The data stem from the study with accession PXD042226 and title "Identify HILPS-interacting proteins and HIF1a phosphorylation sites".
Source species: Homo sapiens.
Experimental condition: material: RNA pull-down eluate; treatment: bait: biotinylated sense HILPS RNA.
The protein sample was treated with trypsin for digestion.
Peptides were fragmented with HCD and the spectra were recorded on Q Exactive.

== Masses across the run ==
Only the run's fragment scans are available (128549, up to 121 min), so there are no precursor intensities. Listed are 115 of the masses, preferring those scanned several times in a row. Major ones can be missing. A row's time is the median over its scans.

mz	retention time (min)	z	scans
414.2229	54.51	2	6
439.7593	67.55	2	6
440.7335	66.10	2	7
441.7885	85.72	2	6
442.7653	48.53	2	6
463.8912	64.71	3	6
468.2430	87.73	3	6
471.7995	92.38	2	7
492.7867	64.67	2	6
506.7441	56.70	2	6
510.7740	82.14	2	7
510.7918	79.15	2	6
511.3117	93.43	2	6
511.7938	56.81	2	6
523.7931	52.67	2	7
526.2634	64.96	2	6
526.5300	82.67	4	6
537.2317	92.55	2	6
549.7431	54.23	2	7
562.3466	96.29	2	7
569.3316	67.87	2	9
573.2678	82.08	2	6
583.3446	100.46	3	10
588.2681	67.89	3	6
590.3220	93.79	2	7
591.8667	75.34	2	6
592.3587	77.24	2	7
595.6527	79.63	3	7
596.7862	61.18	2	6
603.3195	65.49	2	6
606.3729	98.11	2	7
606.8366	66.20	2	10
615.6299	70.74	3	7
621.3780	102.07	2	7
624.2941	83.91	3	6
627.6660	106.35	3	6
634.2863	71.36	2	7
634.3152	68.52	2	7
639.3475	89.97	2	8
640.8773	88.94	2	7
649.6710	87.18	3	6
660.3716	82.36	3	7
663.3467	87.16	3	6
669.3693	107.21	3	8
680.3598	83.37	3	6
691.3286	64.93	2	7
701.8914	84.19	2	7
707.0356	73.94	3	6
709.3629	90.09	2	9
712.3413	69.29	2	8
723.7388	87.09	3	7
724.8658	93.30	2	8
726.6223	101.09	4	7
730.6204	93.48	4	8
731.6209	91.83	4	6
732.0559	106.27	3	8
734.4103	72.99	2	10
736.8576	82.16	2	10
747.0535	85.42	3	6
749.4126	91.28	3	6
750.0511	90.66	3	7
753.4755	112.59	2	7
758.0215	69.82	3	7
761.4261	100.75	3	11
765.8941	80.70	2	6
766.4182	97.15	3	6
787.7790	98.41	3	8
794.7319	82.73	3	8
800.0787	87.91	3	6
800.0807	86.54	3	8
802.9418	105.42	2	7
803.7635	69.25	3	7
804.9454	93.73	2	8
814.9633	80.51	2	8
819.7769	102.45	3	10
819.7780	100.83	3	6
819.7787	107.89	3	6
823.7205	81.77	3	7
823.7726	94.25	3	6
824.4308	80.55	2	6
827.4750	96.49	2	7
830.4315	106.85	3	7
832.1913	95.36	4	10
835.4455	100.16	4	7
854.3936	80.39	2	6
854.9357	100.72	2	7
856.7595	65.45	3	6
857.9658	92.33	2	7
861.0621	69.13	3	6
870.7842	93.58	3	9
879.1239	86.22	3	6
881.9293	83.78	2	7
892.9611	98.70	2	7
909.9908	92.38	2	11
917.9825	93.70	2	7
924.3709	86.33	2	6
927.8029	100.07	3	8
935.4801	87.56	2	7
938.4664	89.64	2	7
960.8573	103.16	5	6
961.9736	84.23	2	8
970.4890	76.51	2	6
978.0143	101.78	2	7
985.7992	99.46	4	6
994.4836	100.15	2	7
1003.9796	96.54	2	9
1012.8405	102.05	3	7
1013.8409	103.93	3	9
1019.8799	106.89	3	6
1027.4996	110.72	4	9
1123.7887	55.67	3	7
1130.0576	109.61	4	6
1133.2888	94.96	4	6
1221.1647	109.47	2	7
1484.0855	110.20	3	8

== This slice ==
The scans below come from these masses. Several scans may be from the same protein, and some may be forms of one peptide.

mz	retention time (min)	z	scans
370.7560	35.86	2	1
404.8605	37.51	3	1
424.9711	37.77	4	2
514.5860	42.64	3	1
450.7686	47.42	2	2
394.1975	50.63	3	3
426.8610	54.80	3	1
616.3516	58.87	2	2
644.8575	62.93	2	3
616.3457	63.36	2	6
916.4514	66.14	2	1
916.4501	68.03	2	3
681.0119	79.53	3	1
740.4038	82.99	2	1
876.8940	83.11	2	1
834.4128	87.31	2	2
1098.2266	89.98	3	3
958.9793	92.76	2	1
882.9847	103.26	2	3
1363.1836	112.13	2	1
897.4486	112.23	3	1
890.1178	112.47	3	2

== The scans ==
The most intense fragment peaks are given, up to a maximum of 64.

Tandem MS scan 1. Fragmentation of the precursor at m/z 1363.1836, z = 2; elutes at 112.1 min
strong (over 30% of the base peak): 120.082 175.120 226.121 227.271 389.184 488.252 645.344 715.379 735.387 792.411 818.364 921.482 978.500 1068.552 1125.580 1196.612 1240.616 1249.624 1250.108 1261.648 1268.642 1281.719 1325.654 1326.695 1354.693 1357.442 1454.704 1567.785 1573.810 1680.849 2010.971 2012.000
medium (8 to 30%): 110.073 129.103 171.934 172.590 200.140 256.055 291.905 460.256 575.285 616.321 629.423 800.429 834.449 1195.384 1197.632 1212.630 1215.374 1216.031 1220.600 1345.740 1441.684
ID: NLPQYVSNELLEEAFSVFGQVE[+57.0215]R
Probability: 70%
Also possible: -
Ion assignments:
120.082: imm. F
175.120: y1
200.140: a2
389.184: int. PQY
460.256: y3
488.252: int. PQYV
575.285: int. PQYVS
616.321: b5
645.344: y5
715.379: b6
792.411: y6
978.500: y8
1125.580: y9
1196.612: y10
1240.616: y21-H2O^2+
1249.624: y21^2+
1325.654: y11
1354.693: prec-NH3^2+
1454.704: y12
1567.785: y13
1680.849: y14
2010.971: y17

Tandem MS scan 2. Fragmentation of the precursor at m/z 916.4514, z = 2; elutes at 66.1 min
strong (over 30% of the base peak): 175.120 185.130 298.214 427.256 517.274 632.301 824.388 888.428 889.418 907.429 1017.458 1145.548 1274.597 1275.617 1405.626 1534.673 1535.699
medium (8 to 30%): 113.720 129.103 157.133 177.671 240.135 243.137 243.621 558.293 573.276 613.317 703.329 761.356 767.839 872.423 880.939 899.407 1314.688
ID: ALIEMEKQQQ[+0.9840]DQVDR
Probability: 65%
Also possible: ALIEMEKQ[+0.9840]QQDQVDR, probability 20%; ALIEMEKQQ[+0.9840]QDQVDR, probability 10%
The doubt is over which residue is modified.
Ion assignments (first sequence):
157.133: a2
175.120: y1
185.130: b2
298.214: b3
427.256: b4
517.274: y4
558.293: b5
573.276: y9^2+
632.301: y5
703.329: y11^2+
761.356: y6
767.839: y12^2+
824.388: y13^2+
872.423: y14-NH3^2+
880.939: y14^2+
889.418: y7
907.429: prec-H2O^2+
1017.458: y8
1145.548: y9
1274.597: y10
1405.626: y11
1534.673: y12

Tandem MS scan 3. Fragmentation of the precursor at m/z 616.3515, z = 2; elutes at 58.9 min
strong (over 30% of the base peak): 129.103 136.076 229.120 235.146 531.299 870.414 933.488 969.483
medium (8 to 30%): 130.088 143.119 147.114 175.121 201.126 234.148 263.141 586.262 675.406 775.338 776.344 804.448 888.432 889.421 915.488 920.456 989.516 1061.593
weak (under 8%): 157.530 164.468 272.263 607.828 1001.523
ID: GIKEEVQLTSK
Probability: 98%
Also possible: -
Ion assignments:
129.103: y1-H2O
130.088: y1-NH3
143.119: a2
147.114: y1
234.148: y2
531.299: y9^2+
607.828: prec-NH3^2+
675.406: y6
804.448: y7
915.488: y8-H2O
933.488: y8
1061.593: y9

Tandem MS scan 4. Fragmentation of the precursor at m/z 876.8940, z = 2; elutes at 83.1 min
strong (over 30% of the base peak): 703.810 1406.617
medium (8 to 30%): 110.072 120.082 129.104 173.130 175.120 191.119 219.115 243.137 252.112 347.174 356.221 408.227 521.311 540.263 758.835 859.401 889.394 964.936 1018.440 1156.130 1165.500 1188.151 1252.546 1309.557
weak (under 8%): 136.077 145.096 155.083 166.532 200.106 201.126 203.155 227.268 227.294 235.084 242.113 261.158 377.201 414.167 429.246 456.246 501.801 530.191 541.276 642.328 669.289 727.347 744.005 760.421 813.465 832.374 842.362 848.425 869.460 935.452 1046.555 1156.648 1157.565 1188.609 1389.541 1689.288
ID: FAQPGSFEYE[+57.0215]YAMR
Probability: 55%
Also possible: FAQPGSFE[+57.0215]YEYAMR, probability 15%
The doubt is over which residue is modified.
Ion assignments (first sequence):
120.082: imm. F
136.077: imm. Y
155.083: int. PG
175.120: y1
191.119: a2
200.106: int. AQ
219.115: b2
347.174: b3
377.201: y3
540.263: y4
703.810: y11^2+
758.835: y12-H2O^2+
889.394: y6
1018.440: y7
1165.500: y8
1252.546: y9
1309.557: y10
1406.617: y11

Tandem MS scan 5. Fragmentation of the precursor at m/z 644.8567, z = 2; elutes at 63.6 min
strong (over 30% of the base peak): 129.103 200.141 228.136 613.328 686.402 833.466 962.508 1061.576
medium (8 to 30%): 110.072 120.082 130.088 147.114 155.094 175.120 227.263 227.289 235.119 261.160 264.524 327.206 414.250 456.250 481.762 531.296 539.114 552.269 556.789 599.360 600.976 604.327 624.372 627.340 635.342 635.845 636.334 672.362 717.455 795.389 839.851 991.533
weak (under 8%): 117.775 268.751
ID: [+57.0215]-GIVEFSGKPAAR
Probability: 60%
Also possible: -
Ion assignments:
120.082: imm. F
175.120: y1
200.141: a2
228.136: b2
327.206: b3
414.250: y4
456.250: b4
481.762: y9^2+
531.296: y10^2+
599.360: y6
635.845: prec-H2O^2+
686.402: y7
833.466: y8
962.508: y9
1061.576: y10

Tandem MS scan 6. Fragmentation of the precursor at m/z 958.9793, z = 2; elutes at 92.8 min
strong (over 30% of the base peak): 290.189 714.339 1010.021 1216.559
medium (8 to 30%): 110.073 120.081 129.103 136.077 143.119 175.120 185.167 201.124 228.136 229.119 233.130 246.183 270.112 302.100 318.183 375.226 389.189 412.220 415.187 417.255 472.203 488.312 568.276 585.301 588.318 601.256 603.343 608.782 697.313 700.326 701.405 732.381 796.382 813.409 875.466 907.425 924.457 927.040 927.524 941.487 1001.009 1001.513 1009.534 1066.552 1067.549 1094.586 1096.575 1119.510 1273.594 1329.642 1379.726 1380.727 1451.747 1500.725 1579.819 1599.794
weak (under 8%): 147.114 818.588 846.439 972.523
ID: [+57.0215]-LFVGNLPPDITEEEMR
Probability: 35%
Also possible: -
Ion assignments:
120.081: imm. F
143.119: a1
175.120: y1
290.189: a2
318.183: b2
417.255: b3
588.318: b5
608.782: y10^2+
701.405: b6
907.425: y7
1119.510: y9
1216.559: y10
1329.642: y11
1500.725: y13
1599.794: y14

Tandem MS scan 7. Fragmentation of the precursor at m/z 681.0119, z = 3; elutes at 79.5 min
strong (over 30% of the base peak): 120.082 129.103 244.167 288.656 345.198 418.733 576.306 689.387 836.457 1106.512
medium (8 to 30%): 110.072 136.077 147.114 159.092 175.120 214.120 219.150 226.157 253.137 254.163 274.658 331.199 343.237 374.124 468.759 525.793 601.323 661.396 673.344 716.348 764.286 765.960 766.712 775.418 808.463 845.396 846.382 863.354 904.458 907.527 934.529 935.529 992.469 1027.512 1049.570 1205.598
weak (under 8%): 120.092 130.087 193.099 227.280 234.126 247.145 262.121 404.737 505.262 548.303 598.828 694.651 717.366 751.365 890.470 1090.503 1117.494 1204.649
ID: RPHNAIFVNFEDEEVPK
Probability: 99%
Also possible: -
Ion assignments:
110.072: imm. H
120.082: imm. F
129.103: y1-H2O
130.087: y1-NH3
147.114: y1
214.120: int. VN
219.150: int. FV-CO
226.157: y2-H2O
234.126: int. NF-CO
244.167: y2
247.145: int. FV
253.137: b4^2+
254.163: b2
262.121: int. NF
288.656: b5^2+
343.237: y3
345.198: b6^2+
374.124: int. EDE
418.733: b7^2+
505.262: b4
576.306: b5
598.828: b10^2+
601.323: y5
661.396: a6
689.387: b6
716.348: y6
808.463: a7
836.457: b7
845.396: y7
907.527: a8
935.529: b8
992.469: y8
1049.570: b9
1106.512: y9

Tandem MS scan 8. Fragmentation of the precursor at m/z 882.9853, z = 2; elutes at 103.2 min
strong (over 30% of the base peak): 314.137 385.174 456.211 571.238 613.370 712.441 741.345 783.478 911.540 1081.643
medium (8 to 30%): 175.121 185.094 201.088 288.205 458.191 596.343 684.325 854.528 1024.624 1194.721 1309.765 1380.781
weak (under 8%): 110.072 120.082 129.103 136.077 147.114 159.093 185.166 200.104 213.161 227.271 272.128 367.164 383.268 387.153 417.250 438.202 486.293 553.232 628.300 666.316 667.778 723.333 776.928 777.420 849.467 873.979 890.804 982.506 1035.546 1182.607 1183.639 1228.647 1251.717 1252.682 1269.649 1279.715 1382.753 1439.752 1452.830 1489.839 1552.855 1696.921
ID: [+42.0106]-AAEAADLGLGAAVPVELR
Probability: 99%
Also possible: -
Ion assignments:
175.121: y1
185.094: b2
200.104: int. GAA
201.088: int. AE
272.128: int. AEA
288.205: y2
314.137: b3
367.164: b4-H2O
385.174: b4
387.153: int. EAAD
417.250: y3
438.202: b5-H2O
456.211: b5
553.232: b6-H2O
571.238: b6
596.343: y5-NH3
613.370: y5
666.316: b7-H2O
684.325: b7
712.441: y6
723.333: b8-H2O
741.345: b8
783.478: y7
873.979: prec-H2O^2+
911.540: y9
1024.624: y10
1081.643: y11
1194.721: y12
1309.765: y13
1380.781: y14

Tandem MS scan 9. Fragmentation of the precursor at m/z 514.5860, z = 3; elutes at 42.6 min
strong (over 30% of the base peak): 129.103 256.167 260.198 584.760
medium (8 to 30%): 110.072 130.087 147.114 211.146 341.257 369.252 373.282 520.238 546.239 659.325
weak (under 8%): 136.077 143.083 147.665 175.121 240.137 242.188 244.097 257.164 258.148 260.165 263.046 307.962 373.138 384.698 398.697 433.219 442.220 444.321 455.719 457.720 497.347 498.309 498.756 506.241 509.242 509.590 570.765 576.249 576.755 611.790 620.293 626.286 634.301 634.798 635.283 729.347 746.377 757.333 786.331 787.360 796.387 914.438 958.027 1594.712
ID: RMEELHNQ[+0.9840]EVQK
Probability: 95%
Also possible: -
Ion assignments:
110.072: imm. H
129.103: y1-H2O
130.087: y1-NH3
147.114: y1
257.164: y2-H2O
258.148: y2-NH3
373.138: int. NQ[+0.9840]E
398.697: b6^2+
433.219: y7-H2O^2+
442.220: y7^2+
455.719: b7^2+
498.756: y8^2+
509.242: int. EELH
520.238: b8^2+
546.239: b4
576.249: b9-NH3^2+
576.755: b9-NH3^2+ M+1
584.760: b9^2+
634.301: b10^2+
659.325: b5
729.347: y6-NH3
746.377: y6
796.387: b6

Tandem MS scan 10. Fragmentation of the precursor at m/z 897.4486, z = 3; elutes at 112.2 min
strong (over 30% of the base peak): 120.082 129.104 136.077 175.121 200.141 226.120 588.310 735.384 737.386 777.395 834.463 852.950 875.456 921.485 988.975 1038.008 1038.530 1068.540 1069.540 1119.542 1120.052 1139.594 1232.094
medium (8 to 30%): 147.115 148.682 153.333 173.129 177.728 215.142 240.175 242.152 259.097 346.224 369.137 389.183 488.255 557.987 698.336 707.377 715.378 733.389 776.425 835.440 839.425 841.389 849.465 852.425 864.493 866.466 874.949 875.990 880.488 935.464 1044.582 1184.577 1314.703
ID: NLPQYVSNELLEEAFSVFGQVER with a sodium ion in place of a proton (+21.982 Da); the site is not settled
Probability: 90%
Also possible: -
Ion assignments:
120.082: imm. F
136.077: imm. Y
175.121: y1
200.141: a2
389.183: int. PQY
488.255: int. PQYV
588.310: y5
715.378: b6
735.384: y6
834.463: y7
921.485: y8
1038.008: y18^2+
1068.540: y9
1119.542: y19^2+
1120.052: y19^2+ M+1
1139.594: y10
1232.094: y21^2+

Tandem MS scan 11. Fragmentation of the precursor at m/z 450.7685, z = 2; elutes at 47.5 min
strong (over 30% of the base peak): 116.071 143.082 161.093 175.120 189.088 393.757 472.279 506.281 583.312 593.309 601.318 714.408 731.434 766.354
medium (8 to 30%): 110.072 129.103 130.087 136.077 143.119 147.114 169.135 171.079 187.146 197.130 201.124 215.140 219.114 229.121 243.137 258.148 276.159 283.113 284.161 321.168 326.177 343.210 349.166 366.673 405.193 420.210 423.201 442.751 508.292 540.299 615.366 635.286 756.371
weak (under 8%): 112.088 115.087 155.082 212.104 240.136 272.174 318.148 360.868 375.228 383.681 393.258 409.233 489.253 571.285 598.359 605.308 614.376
ID: no confident match

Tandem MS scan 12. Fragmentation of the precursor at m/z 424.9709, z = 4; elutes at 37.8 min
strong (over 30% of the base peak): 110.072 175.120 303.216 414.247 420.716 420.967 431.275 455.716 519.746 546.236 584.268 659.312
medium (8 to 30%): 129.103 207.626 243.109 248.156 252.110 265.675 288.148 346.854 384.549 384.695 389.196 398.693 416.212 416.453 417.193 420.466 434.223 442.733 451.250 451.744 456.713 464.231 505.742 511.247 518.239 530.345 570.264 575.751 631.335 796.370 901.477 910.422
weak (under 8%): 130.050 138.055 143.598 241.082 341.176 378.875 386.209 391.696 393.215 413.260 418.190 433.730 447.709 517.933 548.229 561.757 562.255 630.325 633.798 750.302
Relative to scan 9, this peptide measures about 155.12 Da heavier. The peaks in common include scan 9's b4, b5, b6, b6^2+ and b7^2+. Shifted by that mass: that scan's y6 to 901.477 (y7 here).
ID: RMEELHNQEVQKR
Probability: 99%
Also possible: -
Ion assignments:
110.072: imm. H
143.598: y2-NH3^2+
175.120: y1
207.626: y3-NH3^2+
243.109: int. NQ
252.110: int. HN
265.675: y4^2+
288.148: b2
303.216: y2
346.854: y8^3+
384.549: y9^3+
389.196: a3
398.693: b6^2+
413.260: y3-H2O
414.247: y3-NH3
417.193: b3
420.466: prec-H2O^4+
420.716: prec-NH3^4+
420.967: prec-NH3^4+ M+1
431.275: y3
442.733: y7-NH3^2+
451.250: y7^2+
455.716: b7^2+
518.239: a4
519.746: b8^2+
530.345: y4
546.236: b4
575.751: b9-NH3^2+
584.268: b9^2+
633.798: b10^2+
659.312: b5
796.370: b6
901.477: y7
910.422: b7

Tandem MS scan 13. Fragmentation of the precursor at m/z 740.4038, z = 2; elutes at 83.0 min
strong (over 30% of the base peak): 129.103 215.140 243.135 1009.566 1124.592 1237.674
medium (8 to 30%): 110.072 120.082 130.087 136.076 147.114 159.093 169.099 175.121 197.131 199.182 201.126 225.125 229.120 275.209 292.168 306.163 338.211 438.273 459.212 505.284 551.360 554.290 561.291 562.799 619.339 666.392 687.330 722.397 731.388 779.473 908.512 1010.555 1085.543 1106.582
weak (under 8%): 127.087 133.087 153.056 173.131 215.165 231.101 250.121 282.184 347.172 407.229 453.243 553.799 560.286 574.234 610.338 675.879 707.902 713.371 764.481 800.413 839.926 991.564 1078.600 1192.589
ID: ELLDTELDLYKK
Probability: 99%
Also possible: -
Ion assignments:
129.103: y1-H2O
130.087: y1-NH3
136.076: imm. Y
147.114: y1
201.126: int. LD-CO
215.140: a2
225.125: b2-H2O
229.120: int. LD
231.101: int. TE
243.135: b2
275.209: y2
292.168: int. YK
338.211: b3-H2O
438.273: y3
453.243: b4-H2O
459.212: int. LDTE
505.284: y8^2+
551.360: y4
553.799: y9-H2O^2+
554.290: b5-H2O
562.799: y9^2+
610.338: y10-H2O^2+
619.339: y10^2+
666.392: y5
675.879: y11^2+
731.388: prec-H2O^2+
779.473: y6
908.512: y7
991.564: y8-H2O
1009.566: y8
1106.582: y9-H2O
1124.592: y9
1237.674: y10

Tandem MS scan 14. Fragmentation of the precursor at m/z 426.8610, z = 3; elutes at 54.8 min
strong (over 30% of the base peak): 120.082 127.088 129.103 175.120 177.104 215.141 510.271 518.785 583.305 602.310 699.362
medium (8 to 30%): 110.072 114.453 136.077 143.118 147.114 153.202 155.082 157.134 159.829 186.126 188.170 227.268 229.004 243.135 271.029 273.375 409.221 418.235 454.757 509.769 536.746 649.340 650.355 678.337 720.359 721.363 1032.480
ID: unassigned

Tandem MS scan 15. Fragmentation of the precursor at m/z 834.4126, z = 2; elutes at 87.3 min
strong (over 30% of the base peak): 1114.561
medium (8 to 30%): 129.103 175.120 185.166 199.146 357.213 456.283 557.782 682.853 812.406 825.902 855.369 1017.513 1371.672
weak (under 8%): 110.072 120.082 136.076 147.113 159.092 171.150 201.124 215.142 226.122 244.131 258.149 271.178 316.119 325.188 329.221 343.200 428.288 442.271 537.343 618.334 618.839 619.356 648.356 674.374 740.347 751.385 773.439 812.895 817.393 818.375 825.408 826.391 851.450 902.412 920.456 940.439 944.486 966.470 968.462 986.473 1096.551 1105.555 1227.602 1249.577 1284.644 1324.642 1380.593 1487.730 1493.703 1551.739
ID: TSDELRDTMSLMIR
Probability: 99%
Also possible: -
Ion assignments:
175.120: y1
271.178: y2-NH3
618.334: y10^2+
618.839: y10^2+ M+1
619.356: y5
682.853: y11^2+
825.408: prec-H2O^2+
825.902: prec-NH3^2+
851.450: y7
966.470: y8
1105.555: y9-NH3
1249.577: b11
1380.593: b12
1493.703: b13

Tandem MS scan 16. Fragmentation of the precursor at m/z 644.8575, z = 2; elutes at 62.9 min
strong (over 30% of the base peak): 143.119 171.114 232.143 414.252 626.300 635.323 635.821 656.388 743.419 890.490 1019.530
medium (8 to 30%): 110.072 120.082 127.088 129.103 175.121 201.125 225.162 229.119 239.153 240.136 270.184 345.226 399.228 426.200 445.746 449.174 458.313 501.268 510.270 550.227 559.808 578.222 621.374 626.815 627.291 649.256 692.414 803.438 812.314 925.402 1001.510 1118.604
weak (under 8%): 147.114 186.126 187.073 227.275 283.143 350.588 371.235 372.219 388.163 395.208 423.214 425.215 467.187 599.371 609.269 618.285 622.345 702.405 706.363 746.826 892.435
ID: GIVEFSGK[+57.0215]PAAR
Probability: 90%
Also possible: -
Ion assignments:
120.082: imm. F
143.119: a2
171.114: b2
175.121: y1
201.125: int. VE-CO
229.119: int. VE
240.136: int. PAA
270.184: b3
371.235: a4
372.219: y7^2+
399.228: b4
414.252: y4
445.746: y8^2+
501.268: y9-H2O^2+
510.270: y9^2+
559.808: y10^2+
599.371: y5
656.388: y6
743.419: y7
890.490: y8
1001.510: y9-H2O
1019.530: y9
1118.604: y10

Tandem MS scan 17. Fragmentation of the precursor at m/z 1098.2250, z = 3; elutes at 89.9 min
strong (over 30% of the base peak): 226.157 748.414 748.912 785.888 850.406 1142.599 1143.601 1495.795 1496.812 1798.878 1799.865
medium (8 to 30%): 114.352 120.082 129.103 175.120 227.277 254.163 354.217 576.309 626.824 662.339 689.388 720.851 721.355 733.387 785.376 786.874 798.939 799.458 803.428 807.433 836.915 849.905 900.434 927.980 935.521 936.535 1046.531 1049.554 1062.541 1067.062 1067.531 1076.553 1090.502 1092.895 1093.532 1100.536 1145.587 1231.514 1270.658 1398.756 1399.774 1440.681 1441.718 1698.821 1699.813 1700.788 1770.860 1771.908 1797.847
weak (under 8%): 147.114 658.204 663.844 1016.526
Compared with scan 7, this peptide measures about 1251.64 Da heavier. The peaks in common include that scan's b2, b5, b6, b8 and b9. Moved by the same mass: that scan's y1 to 1398.756 (y12 here), y2 to 1495.795 (y13 here).
ID: RPHNAIFVNFEDEEVPKQPLEAAAQTWR
Probability: 99%
Also possible: -
Ion assignments:
120.082: imm. F
175.120: y1
254.163: b2
354.217: int. PKQ
576.309: b5
626.824: y11-H2O^2+
689.388: b6
720.851: b12^2+
721.355: b12^2+ M+1
748.414: y13^2+
785.376: b13^2+
803.428: y7
849.905: b14^2+
850.406: b14^2+ M+1
935.521: b8
1049.554: b9
1067.531: b18-NH3^2+
1142.599: y10
1143.601: y10 M+1
1270.658: y11
1398.756: y12
1440.681: b12
1495.795: y13
1797.847: b15

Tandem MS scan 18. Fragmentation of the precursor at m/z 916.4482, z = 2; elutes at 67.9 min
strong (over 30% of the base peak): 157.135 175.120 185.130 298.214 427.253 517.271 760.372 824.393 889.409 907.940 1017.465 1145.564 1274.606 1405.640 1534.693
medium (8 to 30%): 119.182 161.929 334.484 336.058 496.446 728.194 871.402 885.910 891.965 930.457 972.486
ID: ALIEMEKQQ[+0.9840]QDQVDR
Probability: 85%
Also possible: ALIEMEKQQQ[+0.9840]DQVDR, probability 10%
The doubt is over which residue is modified.
Ion assignments (first sequence):
157.135: a2
175.120: y1
185.130: b2
298.214: b3
427.253: b4
517.271: y4
760.372: y6
824.393: y13^2+
871.402: y7-H2O
889.409: y7
907.940: prec-NH3^2+
1017.465: y8
1145.564: y9
1274.606: y10
1405.640: y11
1534.693: y12

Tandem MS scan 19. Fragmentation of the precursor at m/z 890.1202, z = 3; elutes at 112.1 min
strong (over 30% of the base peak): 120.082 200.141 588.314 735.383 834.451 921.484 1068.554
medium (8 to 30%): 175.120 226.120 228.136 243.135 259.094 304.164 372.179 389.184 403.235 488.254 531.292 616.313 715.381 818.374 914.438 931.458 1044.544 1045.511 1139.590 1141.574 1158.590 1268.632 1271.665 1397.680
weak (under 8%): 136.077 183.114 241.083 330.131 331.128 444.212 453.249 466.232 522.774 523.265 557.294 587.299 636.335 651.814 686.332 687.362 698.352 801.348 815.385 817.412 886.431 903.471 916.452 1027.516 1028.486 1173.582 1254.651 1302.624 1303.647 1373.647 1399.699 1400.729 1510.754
Against scan 10, the neutral mass is about 21.99 Da lighter. Recurring here: scan 10's b6, y1, y5, y6, y7, y8, y9 and y10.
ID: NLPQYVSNELLEEAFSVFGQVER
Probability: 99%
Also possible: -
Ion assignments:
120.082: imm. F
136.077: imm. Y
175.120: y1
200.141: a2
226.120: int. PQ
228.136: b2
241.083: int. EE-H2O
243.135: int. EL
259.094: int. EE
304.164: y2
330.131: int. EEA
331.128: int. SNE
372.179: int. LEE
389.184: int. PQY
403.235: y3
444.212: int. SNEL
453.249: b4
488.254: int. PQYV
531.292: y4
588.314: y5
616.313: b5
698.352: b6-NH3
715.381: b6
735.383: y6
834.451: y7
903.471: y8-H2O
916.452: b8
921.484: y8
1068.554: y9
1139.590: y10
1158.590: b10
1254.651: b11-NH3
1268.632: y11
1271.665: b11
1397.680: y12
1510.754: y13

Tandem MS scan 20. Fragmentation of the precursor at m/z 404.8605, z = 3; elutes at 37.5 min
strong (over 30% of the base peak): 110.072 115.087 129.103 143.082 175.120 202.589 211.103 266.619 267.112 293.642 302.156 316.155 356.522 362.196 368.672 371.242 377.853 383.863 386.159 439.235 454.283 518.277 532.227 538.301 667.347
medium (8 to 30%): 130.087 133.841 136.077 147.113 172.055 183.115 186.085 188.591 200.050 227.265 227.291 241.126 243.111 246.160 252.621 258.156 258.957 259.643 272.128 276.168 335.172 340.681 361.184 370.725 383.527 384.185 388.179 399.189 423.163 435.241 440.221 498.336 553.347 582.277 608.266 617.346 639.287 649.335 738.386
ID: HEHQVM[+15.9949]LM[+15.9949]R
Probability: 99%
Also possible: -
Ion assignments:
110.072: imm. H
175.120: y1
202.589: b3^2+
258.156: y2-CH4SO
266.619: b4^2+
267.112: b2
316.155: b5^2+
371.242: y3-CH4SO
383.527: prec-CH4SO^3+
386.159: b3-H2O
399.189: prec-NH3^3+
435.241: y3
518.277: y4-CH4SO
532.227: b4
582.277: y4
617.346: y5-CH4SO

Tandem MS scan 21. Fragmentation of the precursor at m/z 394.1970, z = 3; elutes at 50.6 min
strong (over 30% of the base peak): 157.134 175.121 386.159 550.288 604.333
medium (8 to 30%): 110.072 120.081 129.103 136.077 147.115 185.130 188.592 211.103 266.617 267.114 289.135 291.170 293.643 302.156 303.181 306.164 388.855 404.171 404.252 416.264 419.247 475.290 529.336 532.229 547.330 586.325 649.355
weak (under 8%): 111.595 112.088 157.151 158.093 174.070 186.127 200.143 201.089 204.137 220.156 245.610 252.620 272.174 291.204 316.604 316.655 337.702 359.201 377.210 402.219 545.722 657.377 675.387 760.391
Compared with scan 20, the neutral mass is about 31.99 Da lighter. Shared peaks include that scan's b2, b4, b4^2+ and y1. Moved by the same mass: that scan's y4 to 550.288.
ID: HEHQVMLMR
Probability: 99%
Also possible: -
Ion assignments:
110.072: imm. H
112.088: imm. R-NH3
158.093: y1-NH3
175.121: y1
266.617: b4^2+
267.114: b2
289.135: y2-NH3
306.164: y2
386.159: b3-H2O
402.219: y3-NH3
404.171: b3
419.247: y3
532.229: b4
550.288: y4
649.355: y5
760.391: y6-NH3

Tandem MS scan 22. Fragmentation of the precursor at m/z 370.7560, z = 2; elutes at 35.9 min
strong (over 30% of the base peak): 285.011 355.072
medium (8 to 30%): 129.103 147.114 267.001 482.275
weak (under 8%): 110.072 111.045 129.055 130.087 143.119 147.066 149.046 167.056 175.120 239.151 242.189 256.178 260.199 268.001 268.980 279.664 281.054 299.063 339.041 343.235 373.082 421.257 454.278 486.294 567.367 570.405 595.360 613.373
ID: KIPAALK
Probability: 90%
Also possible: -
Ion assignments:
129.103: y1-H2O
130.087: y1-NH3
147.114: y1
242.189: b2
260.199: y2

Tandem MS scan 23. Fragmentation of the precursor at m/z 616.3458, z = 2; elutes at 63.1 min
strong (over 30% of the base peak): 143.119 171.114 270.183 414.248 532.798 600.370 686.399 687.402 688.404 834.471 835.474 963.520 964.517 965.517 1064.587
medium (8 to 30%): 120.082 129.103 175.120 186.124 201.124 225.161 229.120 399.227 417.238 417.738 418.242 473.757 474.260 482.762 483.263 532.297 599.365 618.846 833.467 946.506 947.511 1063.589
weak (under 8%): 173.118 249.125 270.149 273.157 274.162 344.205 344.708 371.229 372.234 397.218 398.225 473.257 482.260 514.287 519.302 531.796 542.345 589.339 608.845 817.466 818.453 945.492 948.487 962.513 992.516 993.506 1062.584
Compared with scan 16, the neutral mass is about 57.02 Da lighter. Recurring here: scan 16's b2, b3, b4, y1 and y4. Shifted by that mass, divided by the ion's charge: scan 16's y5 to 542.345, y6 to 599.365, y7 to 686.399, y8 to 833.467, y8^2+ to 417.238.
ID: GIVEFSGKPAAR
Probability: 99%
Also possible: -
Ion assignments:
120.082: imm. F
143.119: a2
171.114: b2
175.120: y1
270.183: b3
273.157: int. SGK
371.229: a4
397.218: y4-NH3
399.227: b4
414.248: y4
417.238: y8^2+
542.345: y5
599.365: y6
686.399: y7
818.453: b8
833.467: y8
945.492: y9-NH3
962.513: y9

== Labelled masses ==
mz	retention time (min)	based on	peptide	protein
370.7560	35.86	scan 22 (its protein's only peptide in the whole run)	KIPAALK	FGD6 (rests on one peptide)
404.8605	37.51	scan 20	HEHQVM[+15.9949]LM[+15.9949]R	NONO
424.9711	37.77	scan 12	RMEELHNQEVQKR	NONO
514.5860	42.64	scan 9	RMEELHNQ[+0.9840]EVQK	NONO
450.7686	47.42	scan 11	unknown	-
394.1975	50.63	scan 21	HEHQVMLMR	NONO
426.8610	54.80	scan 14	unknown	-
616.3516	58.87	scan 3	GIKEEVQLTSK	GCN1
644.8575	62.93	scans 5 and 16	GIVEFSGK[+57.0215]PAAR	NONO
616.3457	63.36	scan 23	GIVEFSGKPAAR	NONO
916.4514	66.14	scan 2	ALIEMEKQQQ[+0.9840]DQVDR (site uncertain)	NONO
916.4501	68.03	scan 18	ALIEMEKQQ[+0.9840]QDQVDR (site uncertain)	NONO
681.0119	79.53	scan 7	RPHNAIFVNFEDEEVPK	GTF3C5
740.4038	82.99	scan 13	ELLDTELDLYKK	RBM26
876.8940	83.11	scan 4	FAQPGSFEYE[+57.0215]YAMR (uncertain)	NONO, if the peptide is right
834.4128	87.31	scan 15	TSDELRDTMSLMIR	GTF3C5
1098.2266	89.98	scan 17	RPHNAIFVNFEDEEVPKQPLEAAAQTWR	GTF3C5
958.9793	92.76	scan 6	[+57.0215]-LFVGNLPPDITEEEMR (only a guess)	NONO, if the peptide is right
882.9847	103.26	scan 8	[+42.0106]-AAEAADLGLGAAVPVELR	GTF3C5
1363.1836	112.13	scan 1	NLPQYVSNELLEEAFSVFGQVE[+57.0215]R (uncertain)	NONO, if the peptide is right
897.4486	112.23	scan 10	NLPQYVSNELLEEAFSVFGQVER and a sodium ion in place of a proton (+21.982 Da), position not fixed by the fragments	NONO
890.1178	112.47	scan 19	NLPQYVSNELLEEAFSVFGQVER	NONO

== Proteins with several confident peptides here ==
- Scans 2, 9, 10, 12, 16, 18, 19, 20, 21 and 23: 6 peptides of Non-POU domain-containing octamer-binding protein (NONO, Q15233). These scans cover residues 154-176, 191-202, 273-287, 305-313 and 325-337 of its 471 residues. Scans 1, 4, 5 and 6 may belong here too.
- Scans 7, 8, 15 and 17: 4 peptides of General transcription factor 3C polypeptide 5 (GTF3C5, Q9Y5Q8). These scans cover residues 2-19, 212-239 and 443-456 of its 519 residues.